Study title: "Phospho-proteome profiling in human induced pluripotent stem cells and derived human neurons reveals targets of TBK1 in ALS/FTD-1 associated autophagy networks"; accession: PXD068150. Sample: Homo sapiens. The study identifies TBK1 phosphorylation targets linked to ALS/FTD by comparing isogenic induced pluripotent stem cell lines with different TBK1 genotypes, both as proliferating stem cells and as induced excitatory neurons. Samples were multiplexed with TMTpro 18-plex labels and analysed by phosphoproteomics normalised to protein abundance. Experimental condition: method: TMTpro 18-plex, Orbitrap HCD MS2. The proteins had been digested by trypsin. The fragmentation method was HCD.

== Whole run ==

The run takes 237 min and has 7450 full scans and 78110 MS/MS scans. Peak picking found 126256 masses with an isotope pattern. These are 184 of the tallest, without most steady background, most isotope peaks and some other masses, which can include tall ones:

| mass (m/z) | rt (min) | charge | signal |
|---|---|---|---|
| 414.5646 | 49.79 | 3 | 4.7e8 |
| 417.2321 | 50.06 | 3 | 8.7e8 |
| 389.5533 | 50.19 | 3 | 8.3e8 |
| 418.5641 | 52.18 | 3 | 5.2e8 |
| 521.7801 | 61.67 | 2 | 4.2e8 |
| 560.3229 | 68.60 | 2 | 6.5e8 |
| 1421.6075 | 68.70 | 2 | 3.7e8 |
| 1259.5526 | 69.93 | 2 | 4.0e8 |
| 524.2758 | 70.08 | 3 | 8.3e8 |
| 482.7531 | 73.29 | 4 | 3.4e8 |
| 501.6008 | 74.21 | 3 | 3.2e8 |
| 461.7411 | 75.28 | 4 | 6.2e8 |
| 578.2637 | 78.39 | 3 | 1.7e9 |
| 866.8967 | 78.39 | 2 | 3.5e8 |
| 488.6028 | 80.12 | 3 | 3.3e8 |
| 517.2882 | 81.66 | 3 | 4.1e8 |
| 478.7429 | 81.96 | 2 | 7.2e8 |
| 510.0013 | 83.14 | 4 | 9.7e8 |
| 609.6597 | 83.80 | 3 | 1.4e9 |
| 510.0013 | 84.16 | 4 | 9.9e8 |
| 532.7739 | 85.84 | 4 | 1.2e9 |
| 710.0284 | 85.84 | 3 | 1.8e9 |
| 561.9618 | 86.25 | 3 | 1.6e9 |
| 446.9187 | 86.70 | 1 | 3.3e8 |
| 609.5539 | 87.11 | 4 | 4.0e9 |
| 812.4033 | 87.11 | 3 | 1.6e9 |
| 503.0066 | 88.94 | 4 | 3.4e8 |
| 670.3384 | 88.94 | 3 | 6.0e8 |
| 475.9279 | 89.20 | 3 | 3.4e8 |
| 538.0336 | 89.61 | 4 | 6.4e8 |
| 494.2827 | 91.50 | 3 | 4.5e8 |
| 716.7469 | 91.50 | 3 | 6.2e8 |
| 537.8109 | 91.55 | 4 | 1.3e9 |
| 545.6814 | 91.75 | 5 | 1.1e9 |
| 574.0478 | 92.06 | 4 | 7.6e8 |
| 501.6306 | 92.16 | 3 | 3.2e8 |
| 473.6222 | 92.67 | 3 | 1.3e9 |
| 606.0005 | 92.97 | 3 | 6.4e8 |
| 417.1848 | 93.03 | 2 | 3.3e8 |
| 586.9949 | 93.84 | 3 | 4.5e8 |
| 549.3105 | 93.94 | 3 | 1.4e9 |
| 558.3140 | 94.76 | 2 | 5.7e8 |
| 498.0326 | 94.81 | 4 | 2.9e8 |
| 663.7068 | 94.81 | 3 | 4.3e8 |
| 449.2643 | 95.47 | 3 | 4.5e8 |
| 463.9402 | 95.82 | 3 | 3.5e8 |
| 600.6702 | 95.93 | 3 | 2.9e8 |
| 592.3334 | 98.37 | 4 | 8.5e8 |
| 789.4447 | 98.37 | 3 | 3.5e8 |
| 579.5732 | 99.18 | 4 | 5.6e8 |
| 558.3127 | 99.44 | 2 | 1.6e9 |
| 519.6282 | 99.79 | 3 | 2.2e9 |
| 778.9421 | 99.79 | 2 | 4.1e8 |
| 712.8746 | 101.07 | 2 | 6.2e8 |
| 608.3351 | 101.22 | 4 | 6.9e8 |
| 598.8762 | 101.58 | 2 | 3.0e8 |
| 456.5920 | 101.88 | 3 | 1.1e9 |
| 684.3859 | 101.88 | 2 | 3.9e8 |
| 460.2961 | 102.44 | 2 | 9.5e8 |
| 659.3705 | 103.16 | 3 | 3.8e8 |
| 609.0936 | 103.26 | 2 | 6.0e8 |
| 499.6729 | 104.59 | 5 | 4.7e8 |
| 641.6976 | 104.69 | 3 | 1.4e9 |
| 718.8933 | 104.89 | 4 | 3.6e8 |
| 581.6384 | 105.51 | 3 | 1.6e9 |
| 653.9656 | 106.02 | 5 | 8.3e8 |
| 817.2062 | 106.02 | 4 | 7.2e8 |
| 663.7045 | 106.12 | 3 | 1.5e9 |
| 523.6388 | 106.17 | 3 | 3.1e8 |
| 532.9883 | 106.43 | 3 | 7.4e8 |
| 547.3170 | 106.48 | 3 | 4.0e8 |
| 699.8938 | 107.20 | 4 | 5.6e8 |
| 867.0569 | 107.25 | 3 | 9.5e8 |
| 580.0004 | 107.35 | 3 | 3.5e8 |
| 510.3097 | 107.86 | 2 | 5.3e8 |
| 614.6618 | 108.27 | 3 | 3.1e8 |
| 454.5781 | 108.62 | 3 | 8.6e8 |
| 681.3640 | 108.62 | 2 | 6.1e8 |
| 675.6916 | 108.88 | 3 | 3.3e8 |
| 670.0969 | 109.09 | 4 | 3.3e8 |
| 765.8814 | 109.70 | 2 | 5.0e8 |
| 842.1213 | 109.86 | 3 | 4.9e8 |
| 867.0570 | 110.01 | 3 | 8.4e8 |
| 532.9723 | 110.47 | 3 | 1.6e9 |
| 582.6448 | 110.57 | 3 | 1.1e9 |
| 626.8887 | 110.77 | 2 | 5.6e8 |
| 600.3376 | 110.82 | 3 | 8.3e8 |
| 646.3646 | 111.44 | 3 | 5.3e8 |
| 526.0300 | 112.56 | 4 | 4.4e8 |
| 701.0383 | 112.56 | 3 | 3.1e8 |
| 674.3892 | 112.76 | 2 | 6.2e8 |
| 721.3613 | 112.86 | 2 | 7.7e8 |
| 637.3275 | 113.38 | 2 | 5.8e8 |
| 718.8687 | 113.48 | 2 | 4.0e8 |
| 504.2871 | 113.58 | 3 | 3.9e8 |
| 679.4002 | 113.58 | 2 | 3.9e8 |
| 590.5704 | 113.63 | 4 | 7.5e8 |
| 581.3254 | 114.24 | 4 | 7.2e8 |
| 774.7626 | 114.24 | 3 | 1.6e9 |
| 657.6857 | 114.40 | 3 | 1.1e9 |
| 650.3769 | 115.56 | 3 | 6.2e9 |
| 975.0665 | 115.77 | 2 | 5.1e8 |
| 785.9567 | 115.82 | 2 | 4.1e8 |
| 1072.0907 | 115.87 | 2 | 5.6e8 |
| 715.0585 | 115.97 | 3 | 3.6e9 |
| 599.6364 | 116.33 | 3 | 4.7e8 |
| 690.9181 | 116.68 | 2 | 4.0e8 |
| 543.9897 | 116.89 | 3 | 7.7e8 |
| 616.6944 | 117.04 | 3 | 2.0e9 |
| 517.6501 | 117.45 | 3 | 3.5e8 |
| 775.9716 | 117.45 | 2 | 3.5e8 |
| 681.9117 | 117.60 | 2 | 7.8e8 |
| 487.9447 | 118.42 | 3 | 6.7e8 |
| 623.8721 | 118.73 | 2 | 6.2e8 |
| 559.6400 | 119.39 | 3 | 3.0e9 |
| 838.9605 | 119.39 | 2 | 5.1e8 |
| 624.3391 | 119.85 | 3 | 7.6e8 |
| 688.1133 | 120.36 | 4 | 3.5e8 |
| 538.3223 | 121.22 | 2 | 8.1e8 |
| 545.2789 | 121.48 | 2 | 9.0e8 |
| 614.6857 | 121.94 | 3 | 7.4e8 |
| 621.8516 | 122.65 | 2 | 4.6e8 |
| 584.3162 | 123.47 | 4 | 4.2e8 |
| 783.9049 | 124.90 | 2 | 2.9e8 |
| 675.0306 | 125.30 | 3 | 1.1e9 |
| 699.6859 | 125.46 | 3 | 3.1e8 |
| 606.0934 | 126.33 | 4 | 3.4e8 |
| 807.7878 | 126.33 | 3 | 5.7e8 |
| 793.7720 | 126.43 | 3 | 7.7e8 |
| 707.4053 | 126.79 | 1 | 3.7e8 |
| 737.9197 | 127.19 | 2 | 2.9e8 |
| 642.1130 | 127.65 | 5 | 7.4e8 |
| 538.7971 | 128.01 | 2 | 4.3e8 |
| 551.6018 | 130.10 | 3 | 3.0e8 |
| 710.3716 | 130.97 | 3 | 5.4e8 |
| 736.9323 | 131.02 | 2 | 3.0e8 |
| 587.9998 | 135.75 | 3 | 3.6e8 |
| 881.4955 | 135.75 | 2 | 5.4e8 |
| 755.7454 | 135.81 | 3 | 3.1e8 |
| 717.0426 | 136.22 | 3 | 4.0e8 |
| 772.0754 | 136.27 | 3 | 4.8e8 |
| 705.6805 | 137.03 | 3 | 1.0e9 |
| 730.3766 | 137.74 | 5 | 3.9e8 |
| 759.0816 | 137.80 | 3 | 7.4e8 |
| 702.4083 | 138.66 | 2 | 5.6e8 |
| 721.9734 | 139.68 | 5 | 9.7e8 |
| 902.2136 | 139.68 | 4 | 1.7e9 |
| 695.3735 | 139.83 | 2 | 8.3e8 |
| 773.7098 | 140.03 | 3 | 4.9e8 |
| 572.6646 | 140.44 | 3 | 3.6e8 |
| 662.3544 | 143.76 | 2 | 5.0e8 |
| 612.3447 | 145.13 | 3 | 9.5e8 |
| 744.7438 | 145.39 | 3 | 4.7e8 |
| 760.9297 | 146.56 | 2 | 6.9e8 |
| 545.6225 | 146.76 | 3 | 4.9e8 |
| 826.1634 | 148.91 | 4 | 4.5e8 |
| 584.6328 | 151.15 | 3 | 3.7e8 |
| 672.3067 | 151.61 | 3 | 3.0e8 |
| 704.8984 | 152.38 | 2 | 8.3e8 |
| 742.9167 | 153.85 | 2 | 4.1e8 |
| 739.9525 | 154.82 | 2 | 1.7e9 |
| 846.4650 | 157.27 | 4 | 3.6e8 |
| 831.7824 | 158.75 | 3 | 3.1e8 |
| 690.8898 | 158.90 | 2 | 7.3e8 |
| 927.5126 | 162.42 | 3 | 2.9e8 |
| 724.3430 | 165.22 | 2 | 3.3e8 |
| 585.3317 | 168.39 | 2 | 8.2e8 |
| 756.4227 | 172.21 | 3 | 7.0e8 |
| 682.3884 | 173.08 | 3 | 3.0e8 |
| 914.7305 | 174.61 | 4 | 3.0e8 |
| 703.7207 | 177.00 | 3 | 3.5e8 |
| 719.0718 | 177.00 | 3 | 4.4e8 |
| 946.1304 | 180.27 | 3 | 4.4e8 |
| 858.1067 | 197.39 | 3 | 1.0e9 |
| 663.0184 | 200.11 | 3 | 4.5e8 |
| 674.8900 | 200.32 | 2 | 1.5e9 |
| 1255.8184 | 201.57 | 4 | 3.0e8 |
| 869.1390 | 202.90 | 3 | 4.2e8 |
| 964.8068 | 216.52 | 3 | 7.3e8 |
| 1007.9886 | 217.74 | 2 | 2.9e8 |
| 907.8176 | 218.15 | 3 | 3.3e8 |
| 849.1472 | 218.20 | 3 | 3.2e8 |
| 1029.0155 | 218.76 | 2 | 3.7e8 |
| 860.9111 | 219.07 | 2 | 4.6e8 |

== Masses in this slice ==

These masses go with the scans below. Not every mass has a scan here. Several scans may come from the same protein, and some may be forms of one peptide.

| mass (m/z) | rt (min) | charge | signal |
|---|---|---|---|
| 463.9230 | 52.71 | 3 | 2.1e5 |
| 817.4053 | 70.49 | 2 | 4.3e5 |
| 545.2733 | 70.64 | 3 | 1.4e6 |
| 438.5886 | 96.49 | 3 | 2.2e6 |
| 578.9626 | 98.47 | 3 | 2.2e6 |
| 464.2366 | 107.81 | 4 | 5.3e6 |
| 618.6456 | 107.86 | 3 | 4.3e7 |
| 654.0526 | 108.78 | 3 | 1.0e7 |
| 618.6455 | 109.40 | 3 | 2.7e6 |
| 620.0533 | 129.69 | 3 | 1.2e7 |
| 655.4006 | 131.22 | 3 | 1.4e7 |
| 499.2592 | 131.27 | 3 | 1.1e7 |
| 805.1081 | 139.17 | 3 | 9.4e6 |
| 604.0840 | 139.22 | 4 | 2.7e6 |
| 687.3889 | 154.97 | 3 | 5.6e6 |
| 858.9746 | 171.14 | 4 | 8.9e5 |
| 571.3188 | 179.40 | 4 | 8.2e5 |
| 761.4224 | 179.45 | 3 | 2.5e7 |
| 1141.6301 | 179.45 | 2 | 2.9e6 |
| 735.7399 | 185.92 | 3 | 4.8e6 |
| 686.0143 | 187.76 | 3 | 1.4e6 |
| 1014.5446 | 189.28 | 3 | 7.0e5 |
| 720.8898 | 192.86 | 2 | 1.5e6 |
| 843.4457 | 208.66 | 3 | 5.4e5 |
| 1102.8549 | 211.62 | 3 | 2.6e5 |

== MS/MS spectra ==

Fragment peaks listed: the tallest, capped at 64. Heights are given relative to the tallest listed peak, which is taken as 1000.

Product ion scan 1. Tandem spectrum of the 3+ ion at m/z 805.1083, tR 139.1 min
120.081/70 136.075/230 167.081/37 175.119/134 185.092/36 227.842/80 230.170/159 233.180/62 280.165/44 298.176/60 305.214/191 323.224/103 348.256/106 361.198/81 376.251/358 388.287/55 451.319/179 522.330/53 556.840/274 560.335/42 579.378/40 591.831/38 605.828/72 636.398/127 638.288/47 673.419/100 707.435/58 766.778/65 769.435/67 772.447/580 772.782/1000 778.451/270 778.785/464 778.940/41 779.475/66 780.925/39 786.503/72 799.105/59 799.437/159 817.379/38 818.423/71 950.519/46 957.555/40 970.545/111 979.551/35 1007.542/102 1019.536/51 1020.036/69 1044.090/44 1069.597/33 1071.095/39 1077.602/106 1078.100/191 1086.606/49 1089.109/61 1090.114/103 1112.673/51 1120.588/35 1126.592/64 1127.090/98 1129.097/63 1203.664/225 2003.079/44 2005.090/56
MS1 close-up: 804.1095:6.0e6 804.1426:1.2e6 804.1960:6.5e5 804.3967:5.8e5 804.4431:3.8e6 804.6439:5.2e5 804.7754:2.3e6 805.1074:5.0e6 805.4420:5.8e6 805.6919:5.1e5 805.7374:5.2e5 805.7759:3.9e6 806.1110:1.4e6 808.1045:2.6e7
Ion assignments: 451.319 is y1 +K(+304.21), 579.378 is y2 +Q, 636.398 is y3 +G, 707.435 is y4 +A, 950.519 is y7 +GDA, 1007.542 is y8 +G, 1203.664 is y10 +PV, 1019.536 is y17^2, 376.251 is b1 +(+304.21)-A, 560.335 is b3 +PS, 673.419 is b4 +L, 786.503 is b5 +L, 522.330 is b7^2 +TR, 605.828 is b8^2 +S(+79.97), 818.423 is b13^2, 970.545 is y17-H3PO4^2, 1112.673 is b8-H3PO4, 556.840 is b8-H3PO4^2, 769.435 is b13-H3PO4^2, 348.256 is a1, 772.447 is precursor-H3PO4^3, 799.105 is precursor-H2O^3, 799.437 is precursor-NH3^3, 280.165 is internal-PSL-H2O, 298.176 is internal-PSL, 305.214 is intact tag, 772.782 is precursor-H3PO4^3 13C, 1020.036 is y17^2 13C
Candidates, best first:
  (+304.21)-APSLLTRS(+79.97)PVGGDAAGQK(+304.21), 98%

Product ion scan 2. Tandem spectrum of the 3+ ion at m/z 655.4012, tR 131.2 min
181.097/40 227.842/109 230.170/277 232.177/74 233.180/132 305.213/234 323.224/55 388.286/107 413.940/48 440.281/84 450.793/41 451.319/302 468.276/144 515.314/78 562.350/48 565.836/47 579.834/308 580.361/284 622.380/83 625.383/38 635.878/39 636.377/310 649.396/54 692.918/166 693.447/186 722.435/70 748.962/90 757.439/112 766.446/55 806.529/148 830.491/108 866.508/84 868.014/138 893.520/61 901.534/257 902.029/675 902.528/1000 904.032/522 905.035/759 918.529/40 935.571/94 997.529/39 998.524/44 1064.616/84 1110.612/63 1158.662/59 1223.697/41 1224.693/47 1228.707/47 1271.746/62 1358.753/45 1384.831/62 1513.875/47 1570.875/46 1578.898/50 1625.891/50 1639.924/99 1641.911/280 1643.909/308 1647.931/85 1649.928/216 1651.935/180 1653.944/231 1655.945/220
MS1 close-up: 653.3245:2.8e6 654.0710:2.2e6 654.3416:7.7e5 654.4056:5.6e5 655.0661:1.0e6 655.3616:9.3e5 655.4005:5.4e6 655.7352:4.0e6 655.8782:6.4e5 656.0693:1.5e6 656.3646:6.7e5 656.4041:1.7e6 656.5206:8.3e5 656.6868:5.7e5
Ion assignments: 451.319 is y1 +K(+304.21), 580.361 is y2 +E, 693.447 is y3 +I, 806.529 is y4 +L, 935.571 is y5 +E, 1064.616 is y6 +E, 748.962 is y7^2 +K(+304.21), 468.276 is b1 +(+304.21)-Y, 450.793 is b2^2 +K(+304.21), 515.314 is b3^2 +E, 1158.662 is b4 +E, 579.834 is b4^2, 1271.746 is b5 +L, 636.377 is b5^2, 1384.831 is b6 +I, 692.918 is b6^2, 1513.875 is b7 +E, 757.439 is b7^2, 562.350 is y2-H2O, 440.281 is a1, 649.396 is precursor-H2O^3, 305.213 is intact tag
Candidates, best first:
  (+304.21)-YK(+304.21)EELIEK(+304.21), 99%

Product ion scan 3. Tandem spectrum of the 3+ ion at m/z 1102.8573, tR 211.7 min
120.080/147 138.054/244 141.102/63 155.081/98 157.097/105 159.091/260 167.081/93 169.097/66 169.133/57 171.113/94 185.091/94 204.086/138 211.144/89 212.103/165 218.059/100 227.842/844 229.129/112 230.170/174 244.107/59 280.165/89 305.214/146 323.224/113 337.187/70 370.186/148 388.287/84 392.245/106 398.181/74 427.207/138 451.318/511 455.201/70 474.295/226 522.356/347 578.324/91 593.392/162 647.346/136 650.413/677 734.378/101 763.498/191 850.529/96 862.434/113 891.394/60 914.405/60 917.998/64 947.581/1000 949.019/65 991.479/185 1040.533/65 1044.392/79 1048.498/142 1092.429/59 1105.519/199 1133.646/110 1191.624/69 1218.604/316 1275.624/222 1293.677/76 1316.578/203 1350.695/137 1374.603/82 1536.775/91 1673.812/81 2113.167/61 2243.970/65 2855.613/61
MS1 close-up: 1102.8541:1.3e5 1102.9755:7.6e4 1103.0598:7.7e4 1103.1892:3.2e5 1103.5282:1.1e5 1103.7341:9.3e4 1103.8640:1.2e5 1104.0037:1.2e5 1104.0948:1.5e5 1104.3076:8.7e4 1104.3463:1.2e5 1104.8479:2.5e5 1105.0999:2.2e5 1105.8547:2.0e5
Ion assignments: 451.318 is y1 +K(+304.21), 522.356 is y2 +A, 593.392 is y3 +A, 650.413 is y4 +G, 763.498 is y5 +L, 850.529 is y6 +S, 947.581 is y7 +P, 474.295 is y7^2, 1133.646 is y9 +GE, 1293.677 is y10 +C(+57.02), 647.346 is y10^2, 1350.695 is y11 +G, 1536.775 is y12 +W, 392.245 is b1 +(+304.21)-S, 578.324 is b2 +W, 1316.578 is b9, 734.378 is b4-H3PO4, 862.434 is b5-H3PO4, 991.479 is b6-H3PO4, 1048.498 is b7-H3PO4, 1105.519 is b8-H3PO4, 1218.604 is b9-H3PO4, 1275.624 is b10-H3PO4, 155.081 is internal-GP, 157.097 is internal-PS-CO, 167.081 is internal-PS-H2O, 171.113 is internal-GL, 185.091 is internal-PS, 212.103 is internal-GPG, 218.059 is internal-GC(+57.02), 244.107 is internal-GW, 398.181 is internal-PGGW, 159.091 is imm W, 305.214 is intact tag
Candidates, best first:
  (+304.21)-SWSS(+79.97)QEGGLGPGGWWGC(+57.02)GEPSLGAAK(+304.21), 50%
  (+304.21)-SWS(+79.97)SQEGGLGPGGWWGC(+57.02)GEPSLGAAK(+304.21), 50%

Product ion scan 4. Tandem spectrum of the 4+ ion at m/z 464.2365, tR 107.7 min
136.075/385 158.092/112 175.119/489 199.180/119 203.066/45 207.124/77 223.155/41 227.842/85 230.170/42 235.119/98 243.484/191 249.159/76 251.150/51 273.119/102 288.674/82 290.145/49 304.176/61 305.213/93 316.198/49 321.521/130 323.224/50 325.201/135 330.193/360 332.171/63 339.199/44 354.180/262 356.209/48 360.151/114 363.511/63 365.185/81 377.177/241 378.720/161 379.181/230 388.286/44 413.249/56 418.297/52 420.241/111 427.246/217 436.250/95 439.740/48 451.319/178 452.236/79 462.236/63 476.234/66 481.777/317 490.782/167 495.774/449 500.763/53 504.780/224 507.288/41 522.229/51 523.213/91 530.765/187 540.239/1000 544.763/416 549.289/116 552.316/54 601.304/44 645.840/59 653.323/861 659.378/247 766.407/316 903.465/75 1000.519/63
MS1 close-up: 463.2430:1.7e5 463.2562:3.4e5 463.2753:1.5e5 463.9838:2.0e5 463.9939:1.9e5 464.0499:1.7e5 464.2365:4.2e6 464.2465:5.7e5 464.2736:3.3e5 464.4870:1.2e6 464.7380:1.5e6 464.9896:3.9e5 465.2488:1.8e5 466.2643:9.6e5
Ion assignments: 175.119 is y1 +R, 290.145 is y2 +D, 377.177 is y3 +S, 540.239 is y4 +Y, 653.323 is y5 +L, 766.407 is y6 +L, 903.465 is y7 +H, 452.236 is y7^2, 1000.519 is y8 +P, 500.763 is y8^2, 549.289 is y9^2 +P, 420.241 is b1 +(+304.21)-D, 288.674 is b2^2 +R, 379.181 is b3^2 +T(+79.97), 476.234 is b5^2 +PP, 544.763 is b6^2 +H, 363.511 is b6^3, 601.304 is b7^2 +L, 158.092 is y1-NH3, 273.119 is y2-NH3, 360.151 is y3-NH3, 522.229 is y4-H2O, 523.213 is y4-NH3, 659.378 is b3-H3PO4, 330.193 is b3-H3PO4^2, 378.720 is b4-H3PO4^2, 427.246 is b5-H3PO4^2, 495.774 is b6-H3PO4^2, 552.316 is b7-H3PO4^2, 439.740 is precursor-H3PO4^4, 203.066 is internal-SD, 207.124 is internal-PH-CO, 223.155 is internal-HL-CO, 235.119 is internal-PH, 251.150 is internal-HL, 332.171 is internal-PPH, 136.075 is imm Y, 305.213 is intact tag
Candidates, best first:
  (+304.21)-DRT(+79.97)PPHLLYSDR, 99%

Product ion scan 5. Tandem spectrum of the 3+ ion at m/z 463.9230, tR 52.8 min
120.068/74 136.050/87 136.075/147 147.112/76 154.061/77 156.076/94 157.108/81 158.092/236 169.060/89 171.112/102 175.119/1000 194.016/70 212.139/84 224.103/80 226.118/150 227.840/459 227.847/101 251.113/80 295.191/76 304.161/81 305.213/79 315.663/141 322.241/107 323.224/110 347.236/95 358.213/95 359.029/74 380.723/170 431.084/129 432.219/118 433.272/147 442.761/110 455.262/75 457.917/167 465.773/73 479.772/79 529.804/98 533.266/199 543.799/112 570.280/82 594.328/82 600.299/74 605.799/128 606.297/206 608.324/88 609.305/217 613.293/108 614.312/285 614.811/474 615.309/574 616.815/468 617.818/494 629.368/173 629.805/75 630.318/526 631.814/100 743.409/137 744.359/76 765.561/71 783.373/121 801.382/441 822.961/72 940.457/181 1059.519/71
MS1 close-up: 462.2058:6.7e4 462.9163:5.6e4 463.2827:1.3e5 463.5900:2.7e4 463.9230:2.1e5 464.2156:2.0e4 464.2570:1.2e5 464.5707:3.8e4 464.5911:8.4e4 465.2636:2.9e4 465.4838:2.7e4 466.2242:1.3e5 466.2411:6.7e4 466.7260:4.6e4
Ion assignments: 175.119 is y1 +R, 304.161 is y2 +E, 432.219 is y3 +Q, 533.266 is y4 +T, 630.318 is y5 +P, 315.663 is y5^2, 744.359 is y6 +N, 801.382 is y7 +G, 433.272 is b1 +(+304.21)-Q, 295.191 is b2^2 +R, 380.723 is b4^2 +GN, 479.772 is b6^2 +PT, 543.799 is b7^2 +Q, 608.324 is b8^2 +E, 157.108 is y1-H2O, 158.092 is y1-NH3, 613.293 is y5-NH3, 783.373 is y7-H2O, 940.457 is y8-NH3, 629.368 is b3-NH3, 743.409 is b4-NH3, 457.917 is precursor-H2O^3, 305.213 is intact tag
Candidates, best first:
  (+304.21)-QRGNPTQER, 99%

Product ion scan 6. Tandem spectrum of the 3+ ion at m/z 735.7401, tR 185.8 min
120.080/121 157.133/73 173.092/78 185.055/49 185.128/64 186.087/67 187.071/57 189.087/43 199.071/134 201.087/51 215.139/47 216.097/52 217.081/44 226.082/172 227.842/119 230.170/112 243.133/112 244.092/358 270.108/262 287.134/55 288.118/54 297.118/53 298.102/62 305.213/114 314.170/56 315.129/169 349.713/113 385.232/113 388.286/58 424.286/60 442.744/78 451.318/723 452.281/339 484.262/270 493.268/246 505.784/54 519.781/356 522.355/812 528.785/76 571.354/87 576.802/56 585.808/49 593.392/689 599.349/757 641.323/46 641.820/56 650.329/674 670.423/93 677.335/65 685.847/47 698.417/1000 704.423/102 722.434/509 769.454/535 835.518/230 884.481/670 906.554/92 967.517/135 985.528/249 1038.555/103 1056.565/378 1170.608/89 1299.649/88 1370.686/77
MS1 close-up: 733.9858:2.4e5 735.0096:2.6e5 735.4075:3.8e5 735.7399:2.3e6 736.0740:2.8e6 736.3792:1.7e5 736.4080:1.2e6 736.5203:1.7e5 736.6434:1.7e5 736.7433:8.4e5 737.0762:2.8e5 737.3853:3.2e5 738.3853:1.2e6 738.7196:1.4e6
Ion assignments: 451.318 is y1 +K(+304.21), 522.355 is y2 +A, 593.392 is y3 +A, 722.434 is y4 +E, 835.518 is y5 +L, 906.554 is y6 +A, 452.281 is b1 +(+304.21)-F, 599.349 is b2 +F, 698.417 is b3 +V, 769.454 is b4 +A, 884.481 is b5 +D, 985.528 is b6 +T, 1056.565 is b7 +A, 1170.608 is b8 +N, 1299.649 is b9 +E, 1370.686 is b10 +A, 704.423 is y4-H2O, 967.517 is b6-H2O, 1038.555 is b7-H2O, 424.286 is a1, 571.354 is a2, 670.423 is a3, 157.133 is internal-AL-CO, 173.092 is internal-TA, 185.128 is internal-AL, 186.087 is internal-AN, 187.071 is internal-AD, 189.087 is internal-DT-CO, 199.071 is internal-DT-H2O, 201.087 is internal-EA, 215.139 is internal-LE-CO, 216.097 is internal-NE-CO, 217.081 is internal-DT, 226.082 is internal-NE-H2O, 243.133 is internal-LE, 244.092 is internal-NE, 270.108 is internal-ADT-H2O, 287.134 is internal-TAN, 288.118 is internal-ADT, 297.118 is internal-ANE-H2O, 314.170 is internal-EAL, 315.129 is internal-ANE, 120.080 is imm F, 305.213 is intact tag
Candidates, best first:
  (+304.21)-FFVADTANEALEAAK(+304.21), 99%

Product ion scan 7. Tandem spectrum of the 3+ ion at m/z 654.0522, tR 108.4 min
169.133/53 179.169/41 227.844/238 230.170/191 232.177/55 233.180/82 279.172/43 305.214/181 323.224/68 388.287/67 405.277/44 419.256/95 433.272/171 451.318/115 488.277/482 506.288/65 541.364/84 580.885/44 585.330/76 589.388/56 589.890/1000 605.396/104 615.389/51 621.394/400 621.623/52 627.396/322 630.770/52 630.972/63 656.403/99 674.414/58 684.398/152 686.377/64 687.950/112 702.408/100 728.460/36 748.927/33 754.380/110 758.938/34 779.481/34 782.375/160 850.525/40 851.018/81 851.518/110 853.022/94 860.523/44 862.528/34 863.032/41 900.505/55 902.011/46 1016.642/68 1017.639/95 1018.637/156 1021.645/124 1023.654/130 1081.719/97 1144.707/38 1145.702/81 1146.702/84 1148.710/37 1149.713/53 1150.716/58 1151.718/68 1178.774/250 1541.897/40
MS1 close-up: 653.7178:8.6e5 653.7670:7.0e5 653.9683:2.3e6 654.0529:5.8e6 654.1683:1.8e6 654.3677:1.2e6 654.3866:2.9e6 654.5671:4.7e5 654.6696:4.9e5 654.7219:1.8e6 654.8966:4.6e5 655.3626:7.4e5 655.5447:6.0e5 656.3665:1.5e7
Ion assignments: 451.318 is y1 +K(+304.21), 1081.719 is y4 +PTK(+304.21), 541.364 is y4^2, 1178.774 is y5 +P, 589.890 is y5^2, 687.950 is y7^2 +PV, 1541.897 is y8 +S(+79.97), 419.256 is b1 +(+304.21)-N, 782.375 is b4 +S(+79.97)PV, 580.885 is y5-H2O^2, 488.277 is b2-H3PO4, 585.330 is b3-H3PO4, 684.398 is b4-H3PO4, 754.380 is a4, 621.394 is precursor-H3PO4^3, 728.460 is internal-PPTK(+304.21), 305.214 is intact tag
Candidates, best first:
  (+304.21)-NS(+79.97)PVPPTK(+304.21)K(+304.21), 99%

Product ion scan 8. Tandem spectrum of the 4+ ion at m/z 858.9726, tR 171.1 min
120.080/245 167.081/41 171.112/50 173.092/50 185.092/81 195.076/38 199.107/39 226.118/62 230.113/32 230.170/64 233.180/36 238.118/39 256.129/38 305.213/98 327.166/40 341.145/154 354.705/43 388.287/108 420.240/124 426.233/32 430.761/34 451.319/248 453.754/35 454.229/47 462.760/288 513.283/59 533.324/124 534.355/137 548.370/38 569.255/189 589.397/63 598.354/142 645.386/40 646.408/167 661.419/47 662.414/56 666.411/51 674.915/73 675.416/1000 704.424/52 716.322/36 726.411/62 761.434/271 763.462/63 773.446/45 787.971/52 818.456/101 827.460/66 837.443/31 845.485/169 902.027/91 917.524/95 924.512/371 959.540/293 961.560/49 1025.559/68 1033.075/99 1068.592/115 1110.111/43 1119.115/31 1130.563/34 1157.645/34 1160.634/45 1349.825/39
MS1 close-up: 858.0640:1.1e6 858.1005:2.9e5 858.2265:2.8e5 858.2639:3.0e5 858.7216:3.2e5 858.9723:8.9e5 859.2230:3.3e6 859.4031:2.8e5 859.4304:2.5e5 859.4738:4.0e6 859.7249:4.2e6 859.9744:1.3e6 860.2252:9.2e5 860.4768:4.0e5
Ion assignments: 451.319 is y1 +K(+304.21), 598.354 is y2 +M(+15.99), 726.411 is y3 +Q, 827.460 is y4 +T, 924.512 is y5 +P, 462.760 is y5^2, 1025.559 is y6 +T, 513.283 is y6^2, 420.240 is b1 +(+304.21)-D, 533.324 is b2 +L, 646.408 is b3 +L, 534.355 is y2-CH4SO, 662.414 is y3-CH4SO, 763.462 is y4-CH4SO, 430.761 is y5-CH4SO^2, 453.754 is y5-H2O^2, 961.560 is y6-CH4SO, 666.411 is b7-NH3^2, 1110.111 is b15-NH3^2, 1160.634 is b16-NH3^2, 327.166 is internal-PTQ, 341.145 is internal-PQD, 454.229 is internal-PQDI, 569.255 is internal-PQDID, 589.397 is internal-GVK(+304.21), 716.322 is internal-PQDIDF, 773.446 is internal-K(+304.21)PQD, 120.080 is imm F, 305.213 is intact tag
Candidates, best first:
  (+304.21)-DLLNGVK(+304.21)PQDIDFATTATPTQM(+15.99)K(+304.21), 90%

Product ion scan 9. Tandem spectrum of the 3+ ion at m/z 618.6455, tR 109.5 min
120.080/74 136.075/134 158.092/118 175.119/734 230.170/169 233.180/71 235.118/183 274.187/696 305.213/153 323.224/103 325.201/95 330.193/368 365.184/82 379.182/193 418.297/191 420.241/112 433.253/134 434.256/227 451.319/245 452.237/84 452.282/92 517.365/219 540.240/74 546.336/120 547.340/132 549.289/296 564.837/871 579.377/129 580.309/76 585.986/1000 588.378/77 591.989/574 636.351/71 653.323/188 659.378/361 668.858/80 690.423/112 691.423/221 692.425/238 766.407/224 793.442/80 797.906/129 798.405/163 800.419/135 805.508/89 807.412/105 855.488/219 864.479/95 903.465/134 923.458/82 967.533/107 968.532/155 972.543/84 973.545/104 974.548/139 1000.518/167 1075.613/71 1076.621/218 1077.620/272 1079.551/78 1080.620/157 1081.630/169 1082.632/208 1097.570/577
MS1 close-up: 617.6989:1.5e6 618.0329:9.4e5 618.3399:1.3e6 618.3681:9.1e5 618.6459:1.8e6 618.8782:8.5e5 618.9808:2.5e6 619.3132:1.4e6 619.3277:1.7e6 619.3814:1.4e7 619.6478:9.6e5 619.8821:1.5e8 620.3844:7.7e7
Same neutral mass as scan 4, at another charge, but 2 min later. Recurring here: scan 4's y1, y4, y5, y6, y7, y7^2, y8 and y9^2.
Ion assignments: 175.119 is y1 +R, 540.240 is y4 +YSD, 653.323 is y5 +L, 766.407 is y6 +L, 903.465 is y7 +H, 452.237 is y7^2, 1000.518 is y8 +P, 1097.570 is y9 +P, 549.289 is y9^2, 420.241 is b1 +(+304.21)-D, 379.182 is b3^2 +RT(+79.97), 158.092 is y1-NH3, 1079.551 is y9-H2O, 668.858 is y11-H3PO4^2, 659.378 is b3-H3PO4, 330.193 is b3-H3PO4^2, 585.986 is precursor-H3PO4^3, 136.075 is imm Y, 305.213 is intact tag
Candidates, best first:
  (+304.21)-DRT(+79.97)PPHLLYSDR, 99%

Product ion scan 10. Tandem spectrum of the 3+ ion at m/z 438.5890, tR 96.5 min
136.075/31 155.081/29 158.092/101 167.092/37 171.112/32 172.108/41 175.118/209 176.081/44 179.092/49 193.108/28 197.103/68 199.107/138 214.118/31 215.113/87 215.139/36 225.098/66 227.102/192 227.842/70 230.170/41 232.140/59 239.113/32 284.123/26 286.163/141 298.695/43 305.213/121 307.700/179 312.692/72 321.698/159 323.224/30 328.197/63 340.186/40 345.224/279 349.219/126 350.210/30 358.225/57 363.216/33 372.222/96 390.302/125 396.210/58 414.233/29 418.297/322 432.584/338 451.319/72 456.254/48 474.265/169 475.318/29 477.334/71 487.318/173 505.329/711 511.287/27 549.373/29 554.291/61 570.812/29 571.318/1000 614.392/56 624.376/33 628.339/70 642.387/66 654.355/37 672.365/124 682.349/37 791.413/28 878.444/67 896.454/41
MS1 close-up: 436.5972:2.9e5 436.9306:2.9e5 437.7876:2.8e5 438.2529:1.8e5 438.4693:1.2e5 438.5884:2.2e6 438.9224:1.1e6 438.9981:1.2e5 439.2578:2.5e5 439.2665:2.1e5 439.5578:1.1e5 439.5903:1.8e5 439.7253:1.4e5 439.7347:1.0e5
Ion assignments: 175.118 is y1 +R, 232.140 is y2 +G, 345.224 is y3 +L, 474.265 is y4 +E, 571.318 is y5 +P, 286.163 is y5^2, 672.365 is y6 +T, 896.454 is y8 +SH, 418.297 is b1 +(+304.21)-L, 505.329 is b2 +S, 642.387 is b3 +H, 321.698 is b3^2, 372.222 is b4^2 +T, 158.092 is y1-NH3, 215.113 is y2-NH3, 328.197 is y3-NH3, 456.254 is y4-H2O, 554.291 is y5-NH3, 654.355 is y6-H2O, 791.413 is y7-H2O, 396.210 is y7-H2O^2, 878.444 is y8-H2O, 487.318 is b2-H2O, 624.376 is b3-H2O, 312.692 is b3-H2O^2, 363.216 is b4-H2O^2, 390.302 is a1, 477.334 is a2, 614.392 is a3, 432.584 is precursor-H2O^3, 171.112 is internal-LG, 197.103 is internal-SH-CO, 199.107 is internal-TP, 225.098 is internal-SH, 227.102 is internal-PE, 239.113 is internal-HT, 340.186 is internal-PEL, 305.213 is intact tag
Candidates, best first:
  (+304.21)-LSHTPELGR, 99%

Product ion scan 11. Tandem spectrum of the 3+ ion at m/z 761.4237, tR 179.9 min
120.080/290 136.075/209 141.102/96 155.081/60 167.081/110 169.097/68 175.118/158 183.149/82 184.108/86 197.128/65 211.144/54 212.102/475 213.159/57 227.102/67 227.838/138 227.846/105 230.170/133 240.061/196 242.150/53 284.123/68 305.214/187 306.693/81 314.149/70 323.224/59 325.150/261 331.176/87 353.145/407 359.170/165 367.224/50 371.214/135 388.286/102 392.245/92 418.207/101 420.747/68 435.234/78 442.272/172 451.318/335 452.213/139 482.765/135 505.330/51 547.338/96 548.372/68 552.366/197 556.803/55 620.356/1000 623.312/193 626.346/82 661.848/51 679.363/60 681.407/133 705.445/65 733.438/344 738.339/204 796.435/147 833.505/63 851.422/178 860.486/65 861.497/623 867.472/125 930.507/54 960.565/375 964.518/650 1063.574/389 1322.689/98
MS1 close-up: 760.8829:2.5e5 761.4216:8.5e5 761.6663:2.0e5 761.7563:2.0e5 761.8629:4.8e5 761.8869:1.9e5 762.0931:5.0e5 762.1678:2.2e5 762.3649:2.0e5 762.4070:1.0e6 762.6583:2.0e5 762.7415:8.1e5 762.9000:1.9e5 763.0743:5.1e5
Ion assignments: 451.318 is y1 +K(+304.21), 552.366 is y2 +T, 681.407 is y3 +E, 796.435 is y4 +D, 867.472 is y5 +A, 964.518 is y6 +P, 482.765 is y6^2, 1322.689 is y9 +PNF, 661.848 is y9^2, 392.245 is b1 +(+304.21)-S, 505.330 is b2 +L, 620.356 is b3 +D, 733.438 is b4 +I, 861.497 is b5 +Q, 960.565 is b6 +V, 705.445 is a4, 833.505 is a5, 141.102 is internal-PA-CO, 169.097 is internal-PA, 184.108 is internal-PN-CO, 197.128 is internal-VP, 212.102 is internal-PN, 242.150 is internal-IQ, 284.123 is internal-PAD, 359.170 is internal-PNF, 120.080 is imm F, 305.214 is intact tag
Candidates, best first:
  (+304.21)-SLDIQVPNFPADETK(+304.21), 99%

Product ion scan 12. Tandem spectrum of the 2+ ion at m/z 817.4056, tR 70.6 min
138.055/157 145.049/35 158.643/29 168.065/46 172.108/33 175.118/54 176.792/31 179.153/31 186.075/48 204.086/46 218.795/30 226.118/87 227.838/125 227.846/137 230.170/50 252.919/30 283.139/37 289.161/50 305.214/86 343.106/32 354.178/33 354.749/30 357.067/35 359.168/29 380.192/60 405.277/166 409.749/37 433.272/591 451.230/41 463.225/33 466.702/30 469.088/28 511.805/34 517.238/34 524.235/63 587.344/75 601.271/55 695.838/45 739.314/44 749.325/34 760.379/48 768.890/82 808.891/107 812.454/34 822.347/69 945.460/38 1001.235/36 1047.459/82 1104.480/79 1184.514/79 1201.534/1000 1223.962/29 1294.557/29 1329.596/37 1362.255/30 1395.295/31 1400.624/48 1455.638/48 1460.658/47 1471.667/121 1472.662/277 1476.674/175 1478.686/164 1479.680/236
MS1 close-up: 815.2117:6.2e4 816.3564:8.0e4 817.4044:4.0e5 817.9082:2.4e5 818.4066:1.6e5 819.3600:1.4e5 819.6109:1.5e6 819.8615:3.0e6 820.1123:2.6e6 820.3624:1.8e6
Ion assignments: 175.118 is y1 +R, 289.161 is y3 +GG, 463.225 is y5 +SS, 822.347 is y8 +AQC(+57.02), 1047.459 is y10 +PQ, 524.235 is y10^2, 1104.480 is y11 +G, 1201.534 is y12 +P, 601.271 is y12^2, 433.272 is b1 +(+304.21)-Q, 587.344 is b3 +PG, 812.454 is b5 +PQ, 359.168 is y4-NH3, 466.702 is y9-H2O^2, 1184.514 is y12-NH3, 405.277 is a1, 808.891 is precursor-NH3^2, 226.118 is internal-PQ, 283.139 is internal-GPQ, 354.178 is internal-GPQA, 380.192 is internal-PGPQ, 451.230 is internal-PGPQA, 305.214 is intact tag
Candidates, best first:
  (+304.21)-QPGPQAQC(+57.02)SSGGR, 99%

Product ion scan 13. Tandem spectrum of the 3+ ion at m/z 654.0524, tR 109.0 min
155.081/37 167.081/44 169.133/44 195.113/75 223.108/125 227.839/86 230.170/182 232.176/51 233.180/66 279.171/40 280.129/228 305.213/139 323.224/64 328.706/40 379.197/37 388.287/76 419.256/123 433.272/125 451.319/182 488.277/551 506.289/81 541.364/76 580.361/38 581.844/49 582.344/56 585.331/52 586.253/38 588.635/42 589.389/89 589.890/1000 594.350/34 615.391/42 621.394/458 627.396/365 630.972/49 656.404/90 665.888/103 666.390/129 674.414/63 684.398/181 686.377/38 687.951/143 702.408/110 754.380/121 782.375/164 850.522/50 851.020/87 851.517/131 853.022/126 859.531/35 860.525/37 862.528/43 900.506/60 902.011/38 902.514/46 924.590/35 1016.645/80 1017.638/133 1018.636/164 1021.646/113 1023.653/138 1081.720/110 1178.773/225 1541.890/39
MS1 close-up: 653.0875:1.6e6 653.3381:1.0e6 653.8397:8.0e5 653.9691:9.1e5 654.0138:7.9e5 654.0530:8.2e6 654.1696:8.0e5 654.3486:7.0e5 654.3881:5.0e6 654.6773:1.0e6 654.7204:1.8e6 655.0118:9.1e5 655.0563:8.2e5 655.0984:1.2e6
The same precursor as scan 7. Recurring here: that scan's b4, y1, y4, y4^2, y5, y5^2, y7^2 and y8.
Ion assignments: 451.319 is y1 +K(+304.21), 1081.720 is y4 +PTK(+304.21), 541.364 is y4^2, 1178.773 is y5 +P, 589.890 is y5^2, 687.951 is y7^2 +PV, 1541.890 is y8 +S(+79.97), 419.256 is b1 +(+304.21)-N, 586.253 is b2 +S(+79.97), 782.375 is b4 +PV, 488.277 is b2-H3PO4, 585.331 is b3-H3PO4, 684.398 is b4-H3PO4, 754.380 is a4, 621.394 is precursor-H3PO4^3, 195.113 is internal-PP, 305.213 is intact tag
Candidates, best first:
  (+304.21)-NS(+79.97)PVPPTK(+304.21)K(+304.21), 99%

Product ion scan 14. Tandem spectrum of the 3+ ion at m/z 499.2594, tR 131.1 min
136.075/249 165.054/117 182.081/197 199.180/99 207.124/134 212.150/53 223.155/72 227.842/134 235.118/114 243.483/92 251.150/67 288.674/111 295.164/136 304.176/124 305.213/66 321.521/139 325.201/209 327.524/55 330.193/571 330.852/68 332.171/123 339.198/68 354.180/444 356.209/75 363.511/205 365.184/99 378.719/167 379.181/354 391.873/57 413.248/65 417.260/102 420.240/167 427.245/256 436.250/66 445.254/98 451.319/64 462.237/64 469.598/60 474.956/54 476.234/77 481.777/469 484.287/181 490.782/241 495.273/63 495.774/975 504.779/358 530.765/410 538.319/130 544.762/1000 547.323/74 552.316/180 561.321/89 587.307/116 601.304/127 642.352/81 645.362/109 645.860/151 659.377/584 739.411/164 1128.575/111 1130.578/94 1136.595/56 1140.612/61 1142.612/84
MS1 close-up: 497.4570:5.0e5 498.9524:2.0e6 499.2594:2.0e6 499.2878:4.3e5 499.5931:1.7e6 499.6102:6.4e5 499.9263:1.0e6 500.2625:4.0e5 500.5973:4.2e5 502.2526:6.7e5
Relative to scan 9, this peptide measures about 358.16 Da lighter. Shared peaks include that scan's b1 and b3^2. Shifted by that mass: that scan's y4 to 182.081 (y1 here), y5 to 295.164 (y2 here), y9 to 739.411 (y6 here).
Ion assignments: 182.081 is y1 +Y, 295.164 is y2 +L, 739.411 is y6, 420.240 is b1 +(+304.21)-D, 288.674 is b2^2 +R, 379.181 is b3^2 +T(+79.97), 476.234 is b5^2 +PP, 544.762 is b6^2 +H, 601.304 is b7^2 +L, 659.377 is b3-H3PO4, 330.193 is b3-H3PO4^2, 378.719 is b4-H3PO4^2, 427.245 is b5-H3PO4^2, 495.774 is b6-H3PO4^2, 552.316 is b7-H3PO4^2, 207.124 is internal-PH-CO, 223.155 is internal-HL-CO, 235.118 is internal-PH, 251.150 is internal-HL, 332.171 is internal-PPH, 445.254 is internal-PPHL, 136.075 is imm Y, 305.213 is intact tag
Candidates, best first:
  (+304.21)-DRT(+79.97)PPHLLY, 99%

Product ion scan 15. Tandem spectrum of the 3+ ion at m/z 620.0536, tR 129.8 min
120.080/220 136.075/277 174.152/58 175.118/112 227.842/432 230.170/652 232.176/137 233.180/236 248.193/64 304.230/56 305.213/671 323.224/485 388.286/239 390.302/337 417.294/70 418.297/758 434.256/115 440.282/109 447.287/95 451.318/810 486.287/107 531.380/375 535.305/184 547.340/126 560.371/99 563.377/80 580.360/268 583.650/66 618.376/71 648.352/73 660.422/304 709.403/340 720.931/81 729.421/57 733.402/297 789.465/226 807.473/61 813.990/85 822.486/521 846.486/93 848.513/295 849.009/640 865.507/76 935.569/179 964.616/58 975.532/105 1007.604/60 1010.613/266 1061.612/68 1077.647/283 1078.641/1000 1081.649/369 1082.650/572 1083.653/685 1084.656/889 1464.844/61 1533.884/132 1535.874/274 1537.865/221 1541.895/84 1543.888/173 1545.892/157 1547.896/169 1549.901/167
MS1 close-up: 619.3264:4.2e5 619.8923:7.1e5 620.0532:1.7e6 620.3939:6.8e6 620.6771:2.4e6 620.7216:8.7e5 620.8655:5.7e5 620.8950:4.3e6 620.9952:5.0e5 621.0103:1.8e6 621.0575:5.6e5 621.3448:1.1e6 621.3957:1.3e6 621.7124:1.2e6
Ion assignments: 451.318 is y1 +K(+304.21), 563.377 is y4^2 +LEK(+304.21), 720.931 is y7^2 +EAD, 418.297 is b1 +(+304.21)-L, 547.340 is b2 +E, 618.376 is b3 +A, 733.402 is b4 +D, 846.486 is b5 +L, 975.532 is b6 +E, 390.302 is a1, 305.213 is intact tag
Candidates, best first:
  (+304.21)-LEADLEK(+304.21)K(+304.21), 99%

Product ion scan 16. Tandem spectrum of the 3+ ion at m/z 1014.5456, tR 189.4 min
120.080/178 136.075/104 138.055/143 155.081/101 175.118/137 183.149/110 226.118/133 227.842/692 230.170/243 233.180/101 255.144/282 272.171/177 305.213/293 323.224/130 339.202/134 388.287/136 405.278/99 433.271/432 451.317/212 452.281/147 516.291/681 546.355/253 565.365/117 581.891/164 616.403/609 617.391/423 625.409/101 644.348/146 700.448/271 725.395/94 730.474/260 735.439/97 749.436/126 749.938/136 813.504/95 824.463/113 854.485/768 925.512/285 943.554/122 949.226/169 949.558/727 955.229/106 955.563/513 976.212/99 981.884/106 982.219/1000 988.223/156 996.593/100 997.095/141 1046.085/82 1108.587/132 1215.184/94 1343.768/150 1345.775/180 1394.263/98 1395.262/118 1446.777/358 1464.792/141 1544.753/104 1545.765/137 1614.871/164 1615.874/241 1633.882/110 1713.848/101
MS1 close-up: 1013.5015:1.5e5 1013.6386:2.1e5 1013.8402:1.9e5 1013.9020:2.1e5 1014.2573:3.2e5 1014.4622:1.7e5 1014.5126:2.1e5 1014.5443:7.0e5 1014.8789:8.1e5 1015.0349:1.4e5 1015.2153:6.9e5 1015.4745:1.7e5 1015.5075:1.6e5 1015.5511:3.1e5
Ion assignments: 175.118 is y1 +R, 272.171 is y2 +P, 516.291 is y4 +PF, 644.348 is y5 +Q, 854.485 is y7 +PL, 1544.753 is y14, 433.271 is b1 +(+304.21)-Q, 546.355 is b2 +I, 617.391 is b3 +A, 730.474 is b4 +I, 581.891 is b5^2 +K(+304.21), 749.436 is b8^2 +S(+79.97)PA, 255.144 is y2-NH3, 1108.587 is y10-H3PO4, 1446.777 is y14-H3PO4, 1614.871 is y16-H3PO4, 616.403 is b6-H3PO4^2, 700.448 is b8-H3PO4^2, 405.278 is a1, 981.884 is precursor-H3PO4^3, 155.081 is internal-PG, 226.118 is internal-QP, 339.202 is internal-PLQ, 120.080 is imm F, 305.213 is intact tag, 749.938 is b8^2 13C, 1545.765 is y14 13C, 1615.874 is y16-H3PO4 13C
Candidates, best first:
  (+304.21)-QIAIK(+304.21)S(+79.97)PAPGALGQS(+79.97)PLQPFPR, 99%

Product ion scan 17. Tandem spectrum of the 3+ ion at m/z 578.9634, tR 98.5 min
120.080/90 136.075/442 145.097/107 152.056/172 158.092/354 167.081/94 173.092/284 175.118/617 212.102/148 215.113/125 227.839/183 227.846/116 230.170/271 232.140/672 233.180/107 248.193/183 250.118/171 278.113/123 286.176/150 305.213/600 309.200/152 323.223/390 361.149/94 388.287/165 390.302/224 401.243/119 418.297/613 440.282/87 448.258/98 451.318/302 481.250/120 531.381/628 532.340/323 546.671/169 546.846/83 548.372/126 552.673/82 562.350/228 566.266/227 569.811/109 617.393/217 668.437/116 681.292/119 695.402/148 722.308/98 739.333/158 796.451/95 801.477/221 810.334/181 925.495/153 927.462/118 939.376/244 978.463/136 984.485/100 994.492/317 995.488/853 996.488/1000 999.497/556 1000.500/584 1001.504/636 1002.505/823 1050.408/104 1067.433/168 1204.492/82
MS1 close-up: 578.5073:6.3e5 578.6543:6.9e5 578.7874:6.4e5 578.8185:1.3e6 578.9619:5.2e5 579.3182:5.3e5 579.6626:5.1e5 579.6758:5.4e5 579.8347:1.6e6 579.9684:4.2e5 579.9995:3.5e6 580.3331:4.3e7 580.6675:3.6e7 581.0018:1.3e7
Ion assignments: 175.118 is y1 +R, 566.266 is y4 +NYN, 681.292 is y5 +D, 810.334 is y6 +E, 939.376 is y7 +E, 1067.433 is y8 +Q, 1204.492 is y9 +H, 418.297 is b1 +(+304.21)-L, 531.381 is b2 +L, 668.437 is b3 +H, 158.092 is y1-NH3, 1050.408 is y8-NH3, 390.302 is a1, 136.075 is imm Y, 305.213 is intact tag
Candidates, best first:
  (+304.21)-LLHQEEDNYNR, 99%

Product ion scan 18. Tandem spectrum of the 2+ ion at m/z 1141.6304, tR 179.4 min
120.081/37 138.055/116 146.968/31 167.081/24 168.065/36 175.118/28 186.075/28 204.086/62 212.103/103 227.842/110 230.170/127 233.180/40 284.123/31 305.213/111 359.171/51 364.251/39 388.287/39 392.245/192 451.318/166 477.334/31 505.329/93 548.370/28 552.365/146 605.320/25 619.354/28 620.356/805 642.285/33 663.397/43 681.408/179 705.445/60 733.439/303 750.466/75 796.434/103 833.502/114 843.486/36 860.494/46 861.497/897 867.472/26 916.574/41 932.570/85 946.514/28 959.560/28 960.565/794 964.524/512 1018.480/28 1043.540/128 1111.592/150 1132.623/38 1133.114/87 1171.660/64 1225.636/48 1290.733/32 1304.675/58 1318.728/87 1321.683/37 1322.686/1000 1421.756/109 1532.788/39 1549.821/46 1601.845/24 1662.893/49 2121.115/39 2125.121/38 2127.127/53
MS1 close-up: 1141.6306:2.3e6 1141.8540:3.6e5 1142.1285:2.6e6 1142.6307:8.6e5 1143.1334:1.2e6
The same neutral mass as scan 11, at another charge and at about the same time. The peaks in common include scan 11's b6, y1, y2, y3, y4, y5, y6 and y9.
Ion assignments: 451.318 is y1 +K(+304.21), 552.365 is y2 +T, 681.408 is y3 +E, 796.434 is y4 +D, 867.472 is y5 +A, 964.524 is y6 +P, 1111.592 is y7 +F, 1225.636 is y8 +N, 1322.686 is y9 +P, 1421.756 is y10 +V, 1549.821 is y11 +Q, 1662.893 is y12 +I, 392.245 is b1 +(+304.21)-S, 505.329 is b2 +L, 620.356 is b3 +D, 733.439 is b4 +I, 861.497 is b5 +Q, 960.565 is b6 +V, 1171.660 is b8 +PN, 1318.728 is b9 +F, 1601.845 is b12 +PAD, 663.397 is y3-H2O, 946.514 is y6-H2O, 1304.675 is y9-H2O, 1532.788 is y11-NH3, 843.486 is b5-H2O, 364.251 is a1, 477.334 is a2, 705.445 is a4, 833.502 is a5, 932.570 is a6, 1290.733 is a9, 1132.623 is precursor-H2O^2, 1133.114 is precursor-NH3^2, 212.103 is internal-PN, 284.123 is internal-PAD, 359.171 is internal-PNF, 642.285 is internal-PNFPAD, 120.081 is imm F, 305.213 is intact tag
Candidates, best first:
  (+304.21)-SLDIQVPNFPADETK(+304.21), 99%

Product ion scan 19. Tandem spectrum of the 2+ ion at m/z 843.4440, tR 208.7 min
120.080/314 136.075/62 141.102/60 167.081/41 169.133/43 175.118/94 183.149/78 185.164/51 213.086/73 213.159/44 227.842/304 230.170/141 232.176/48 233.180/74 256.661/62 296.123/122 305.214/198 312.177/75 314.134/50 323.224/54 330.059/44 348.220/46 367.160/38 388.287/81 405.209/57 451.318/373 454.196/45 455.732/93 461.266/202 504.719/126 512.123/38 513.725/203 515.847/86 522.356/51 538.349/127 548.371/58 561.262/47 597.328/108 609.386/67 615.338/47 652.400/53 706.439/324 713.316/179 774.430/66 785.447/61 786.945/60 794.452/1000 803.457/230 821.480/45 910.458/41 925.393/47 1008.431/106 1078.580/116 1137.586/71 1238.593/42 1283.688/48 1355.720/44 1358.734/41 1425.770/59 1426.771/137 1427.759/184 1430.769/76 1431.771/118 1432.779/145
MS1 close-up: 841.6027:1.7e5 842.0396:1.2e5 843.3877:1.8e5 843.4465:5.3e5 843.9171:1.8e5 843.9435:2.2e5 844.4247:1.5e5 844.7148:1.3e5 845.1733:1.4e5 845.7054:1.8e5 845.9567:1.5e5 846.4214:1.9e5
Ion assignments: none made
Candidates, best first: no reliable match

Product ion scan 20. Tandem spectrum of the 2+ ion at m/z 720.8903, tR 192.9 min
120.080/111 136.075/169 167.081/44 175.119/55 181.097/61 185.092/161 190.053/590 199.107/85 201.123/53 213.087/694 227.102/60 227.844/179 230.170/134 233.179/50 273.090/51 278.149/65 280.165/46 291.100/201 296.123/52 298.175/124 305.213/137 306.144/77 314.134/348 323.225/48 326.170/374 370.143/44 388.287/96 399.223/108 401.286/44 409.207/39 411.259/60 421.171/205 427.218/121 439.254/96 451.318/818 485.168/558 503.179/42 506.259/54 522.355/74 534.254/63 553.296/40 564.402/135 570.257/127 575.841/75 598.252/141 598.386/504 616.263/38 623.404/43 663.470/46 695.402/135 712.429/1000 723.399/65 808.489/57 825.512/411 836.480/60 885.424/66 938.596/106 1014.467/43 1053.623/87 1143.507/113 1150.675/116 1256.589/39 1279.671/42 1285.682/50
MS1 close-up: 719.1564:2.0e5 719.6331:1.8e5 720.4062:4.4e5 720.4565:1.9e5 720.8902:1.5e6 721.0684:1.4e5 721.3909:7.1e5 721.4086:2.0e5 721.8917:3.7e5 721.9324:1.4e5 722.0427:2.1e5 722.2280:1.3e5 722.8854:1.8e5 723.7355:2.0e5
Ion assignments: 451.318 is y1 +K(+304.21), 598.386 is y2 +F, 712.429 is y3 +N, 825.512 is y4 +L, 938.596 is y5 +L, 1053.623 is y6 +D, 1150.675 is y7 +P, 575.841 is y7^2, 190.053 is b1 +(+42.01)-M(+15.99), 291.100 is b2 +T, 503.179 is b4 +PD, 616.263 is b5 +L, 695.402 is y3-NH3, 808.489 is y4-NH3, 227.102 is b2-CH4SO, 273.090 is b2-H2O, 370.143 is b3-H2O, 485.168 is b4-H2O, 598.252 is b5-H2O, 181.097 is internal-TP-H2O, 185.092 is internal-PD-CO, 199.107 is internal-TP, 213.087 is internal-PD, 296.123 is internal-TPD-H2O, 314.134 is internal-TPD, 326.170 is internal-PDL, 427.218 is internal-TPDL, 439.254 is internal-PDLL, 553.296 is internal-PDLLN, 120.080 is imm F, 305.213 is intact tag
Candidates, best first:
  (+42.01)-M(+15.99)TPDLLNFK(+304.21), 99%

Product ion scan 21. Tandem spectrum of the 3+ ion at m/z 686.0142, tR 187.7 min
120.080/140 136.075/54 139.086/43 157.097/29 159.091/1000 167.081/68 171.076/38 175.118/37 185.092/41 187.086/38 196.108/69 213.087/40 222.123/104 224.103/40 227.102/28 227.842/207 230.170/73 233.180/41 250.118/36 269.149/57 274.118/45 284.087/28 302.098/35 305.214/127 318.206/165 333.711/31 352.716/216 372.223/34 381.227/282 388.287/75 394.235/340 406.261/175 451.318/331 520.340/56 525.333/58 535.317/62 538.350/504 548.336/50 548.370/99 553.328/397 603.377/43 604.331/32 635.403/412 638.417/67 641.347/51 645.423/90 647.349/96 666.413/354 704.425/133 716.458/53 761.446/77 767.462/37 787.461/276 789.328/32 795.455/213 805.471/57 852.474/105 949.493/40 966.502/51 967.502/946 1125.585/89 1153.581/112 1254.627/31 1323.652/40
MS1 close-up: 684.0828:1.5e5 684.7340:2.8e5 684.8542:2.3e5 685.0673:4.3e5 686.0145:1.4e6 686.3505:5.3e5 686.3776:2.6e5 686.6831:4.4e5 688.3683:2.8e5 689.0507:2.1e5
Ion assignments: 451.318 is y1 +K(+304.21), 538.350 is y2 +S, 635.403 is y3 +P, 318.206 is y3^2, 406.261 is b1 +(+304.21)-T, 553.328 is b2 +F, 666.413 is b3 +L, 795.455 is b4 +E, 852.474 is b5 +G, 967.502 is b6 +D, 1153.581 is b7 +W, 1254.627 is b8 +T, 520.340 is y2-H2O, 704.425 is y4-H3PO4, 352.716 is y4-H3PO4^2, 805.471 is y5-H3PO4, 535.317 is b2-H2O, 949.493 is b6-H2O, 1323.652 is b9-H3PO4, 525.333 is a2, 638.417 is a3, 767.462 is a4, 1125.585 is a7, 157.097 is internal-PS-CO, 167.081 is internal-PS-H2O, 185.092 is internal-PS, 284.087 is internal-EGD-H2O, 302.098 is internal-EGD, 120.080 is imm F, 159.091 is imm W, 305.214 is intact tag
Candidates, best first:
  (+304.21)-TFLEGDWTS(+79.97)PSK(+304.21), 99%

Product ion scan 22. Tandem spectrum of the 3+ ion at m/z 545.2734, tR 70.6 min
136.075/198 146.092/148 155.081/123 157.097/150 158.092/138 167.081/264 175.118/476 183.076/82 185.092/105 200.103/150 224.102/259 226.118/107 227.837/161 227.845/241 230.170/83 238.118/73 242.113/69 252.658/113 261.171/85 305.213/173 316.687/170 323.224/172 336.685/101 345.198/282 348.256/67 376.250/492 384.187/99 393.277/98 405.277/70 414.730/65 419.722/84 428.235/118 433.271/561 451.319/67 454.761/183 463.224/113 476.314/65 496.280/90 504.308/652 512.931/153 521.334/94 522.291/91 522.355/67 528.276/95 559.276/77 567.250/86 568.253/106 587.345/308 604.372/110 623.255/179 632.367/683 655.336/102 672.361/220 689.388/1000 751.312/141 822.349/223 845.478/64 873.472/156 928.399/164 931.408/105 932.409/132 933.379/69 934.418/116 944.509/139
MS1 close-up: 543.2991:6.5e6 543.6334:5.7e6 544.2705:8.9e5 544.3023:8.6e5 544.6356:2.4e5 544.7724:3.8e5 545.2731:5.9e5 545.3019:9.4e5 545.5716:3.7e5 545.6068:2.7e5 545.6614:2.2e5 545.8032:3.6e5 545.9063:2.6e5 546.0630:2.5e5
Same neutral mass as scan 12, in a different charge state and at about the same time. The peaks in common include that scan's b1, b3, y1, y5 and y8.
Ion assignments: 175.118 is y1 +R, 463.224 is y5, 623.255 is y6 +C(+57.02), 751.312 is y7 +Q, 822.349 is y8 +A, 433.271 is b1 +(+304.21)-Q, 587.345 is b3 +PG, 158.092 is y1-NH3, 933.379 is y9-NH3, 405.277 is a1, 305.213 is intact tag
Candidates, best first:
  (+304.21)-QPGPQAQC(+57.02)SSGGR, 99%

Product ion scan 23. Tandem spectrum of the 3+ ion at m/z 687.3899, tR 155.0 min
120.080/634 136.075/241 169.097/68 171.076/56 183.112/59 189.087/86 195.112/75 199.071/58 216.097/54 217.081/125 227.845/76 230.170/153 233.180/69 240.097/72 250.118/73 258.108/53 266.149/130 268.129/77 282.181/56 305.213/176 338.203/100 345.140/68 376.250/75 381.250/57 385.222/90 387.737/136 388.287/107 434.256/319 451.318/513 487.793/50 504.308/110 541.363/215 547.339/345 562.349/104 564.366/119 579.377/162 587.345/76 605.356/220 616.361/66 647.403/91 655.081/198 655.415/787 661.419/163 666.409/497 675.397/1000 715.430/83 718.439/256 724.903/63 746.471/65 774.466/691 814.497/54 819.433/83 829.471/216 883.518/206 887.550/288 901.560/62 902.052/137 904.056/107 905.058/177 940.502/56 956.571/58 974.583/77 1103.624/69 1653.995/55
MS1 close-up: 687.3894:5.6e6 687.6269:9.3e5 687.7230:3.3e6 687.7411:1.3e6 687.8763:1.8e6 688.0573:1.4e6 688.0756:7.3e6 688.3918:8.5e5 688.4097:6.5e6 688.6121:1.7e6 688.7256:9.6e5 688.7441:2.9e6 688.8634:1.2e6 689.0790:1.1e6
Ion assignments: 451.318 is y1 +K(+304.21), 579.377 is y2 +Q, 666.409 is y3 +S, 829.471 is y4 +Y, 434.256 is b1 +(+304.21)-E, 547.339 is b2 +L, 675.397 is b3 +Q, 774.466 is b4 +V, 887.550 is b5 +L, 974.583 is b6 +S, 1103.624 is b7 +E, 562.349 is y2-NH3, 940.502 is y5-NH3, 956.571 is b6-H2O, 647.403 is a3, 746.471 is a4, 189.087 is internal-SE-CO, 199.071 is internal-SE-H2O, 216.097 is internal-SQ, 217.081 is internal-SE, 240.097 is internal-EQ-H2O, 258.108 is internal-EQ, 345.140 is internal-SEQ, 136.075 is imm Y, 305.213 is intact tag
Candidates, best first:
  (+304.21)-ELQVLSEQYSQK(+304.21), 99%

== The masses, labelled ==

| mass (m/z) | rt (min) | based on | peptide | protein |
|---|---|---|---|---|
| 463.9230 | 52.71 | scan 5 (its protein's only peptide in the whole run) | (+304.21)-QRGNPTQER | ZKSCAN8 (rests on one peptide) |
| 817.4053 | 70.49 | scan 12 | (+304.21)-QPGPQAQC(+57.02)SSGGR | TRIOBP |
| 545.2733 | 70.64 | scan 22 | (+304.21)-QPGPQAQC(+57.02)SSGGR | TRIOBP |
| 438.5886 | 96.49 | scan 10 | (+304.21)-LSHTPELGR | RBM15B |
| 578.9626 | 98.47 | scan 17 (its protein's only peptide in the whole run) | (+304.21)-LLHQEEDNYNR | TRANK1 (rests on one peptide) |
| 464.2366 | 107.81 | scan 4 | (+304.21)-DRT(+79.97)PPHLLYSDR | RBM15B |
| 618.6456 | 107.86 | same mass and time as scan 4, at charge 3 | (+304.21)-DRT(+79.97)PPHLLYSDR | RBM15B |
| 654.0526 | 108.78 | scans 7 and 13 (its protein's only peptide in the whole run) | (+304.21)-NS(+79.97)PVPPTK(+304.21)K(+304.21) | ACBD4 (rests on one peptide) |
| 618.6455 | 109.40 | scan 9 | (+304.21)-DRT(+79.97)PPHLLYSDR | RBM15B |
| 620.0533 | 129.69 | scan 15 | (+304.21)-LEADLEK(+304.21)K(+304.21) | QARS1 |
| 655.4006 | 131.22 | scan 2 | (+304.21)-YK(+304.21)EELIEK(+304.21) | RPL26L1 |
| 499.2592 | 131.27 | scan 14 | (+304.21)-DRT(+79.97)PPHLLY | RBM15B |
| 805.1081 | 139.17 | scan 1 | (+304.21)-APSLLTRS(+79.97)PVGGDAAGQK(+304.21) | TRIOBP |
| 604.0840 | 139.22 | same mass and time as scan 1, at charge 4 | (+304.21)-APSLLTRS(+79.97)PVGGDAAGQK(+304.21) | TRIOBP |
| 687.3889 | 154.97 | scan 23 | (+304.21)-ELQVLSEQYSQK(+304.21) | TRIOBP |
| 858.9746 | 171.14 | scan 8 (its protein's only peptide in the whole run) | (+304.21)-DLLNGVK(+304.21)PQDIDFATTATPTQM(+15.99)K(+304.21) | TRNT1 (rests on one peptide) |
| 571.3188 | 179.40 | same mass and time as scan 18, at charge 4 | (+304.21)-SLDIQVPNFPADETK(+304.21) | QARS1 |
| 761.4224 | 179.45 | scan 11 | (+304.21)-SLDIQVPNFPADETK(+304.21) | QARS1 |
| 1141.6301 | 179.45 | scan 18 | (+304.21)-SLDIQVPNFPADETK(+304.21) | QARS1 |
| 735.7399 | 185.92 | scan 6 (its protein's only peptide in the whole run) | (+304.21)-FFVADTANEALEAAK(+304.21) | SUCLG2 (rests on one peptide) |
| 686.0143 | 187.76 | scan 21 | (+304.21)-TFLEGDWTS(+79.97)PSK(+304.21) | RBM15B |
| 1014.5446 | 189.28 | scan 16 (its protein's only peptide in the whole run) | (+304.21)-QIAIK(+304.21)S(+79.97)PAPGALGQS(+79.97)PLQPFPR | ETV4 (rests on one peptide) |
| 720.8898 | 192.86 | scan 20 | (+42.01)-M(+15.99)TPDLLNFK(+304.21) | a variant or close relative of TRIOBP |
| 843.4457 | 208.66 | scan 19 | unassigned | - |
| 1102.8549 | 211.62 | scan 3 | (+304.21)-SWSS(+79.97)QEGGLGPGGWWGC(+57.02)GEPSLGAAK(+304.21) (site uncertain) | TRIOBP |

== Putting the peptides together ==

- Scans 1, 3, 12, 20, 22 and 23: 5 peptides of TRIO and F-actin-binding protein (TRIOBP, Q9H2D6) or of its close relatives.
- Scans 4, 9, 10, 14 and 21: 4 peptides of Putative RNA-binding protein 15B (RBM15B, Q8NDT2). These scans cover residues 173-181, 530-541 and 544-555 of its 890 residues.
- Scans 11, 15 and 18: 2 peptides of Glutamine--tRNA ligase (QARS1, P47897). These scans cover residues 181-188 and 587-601 of its 775 residues.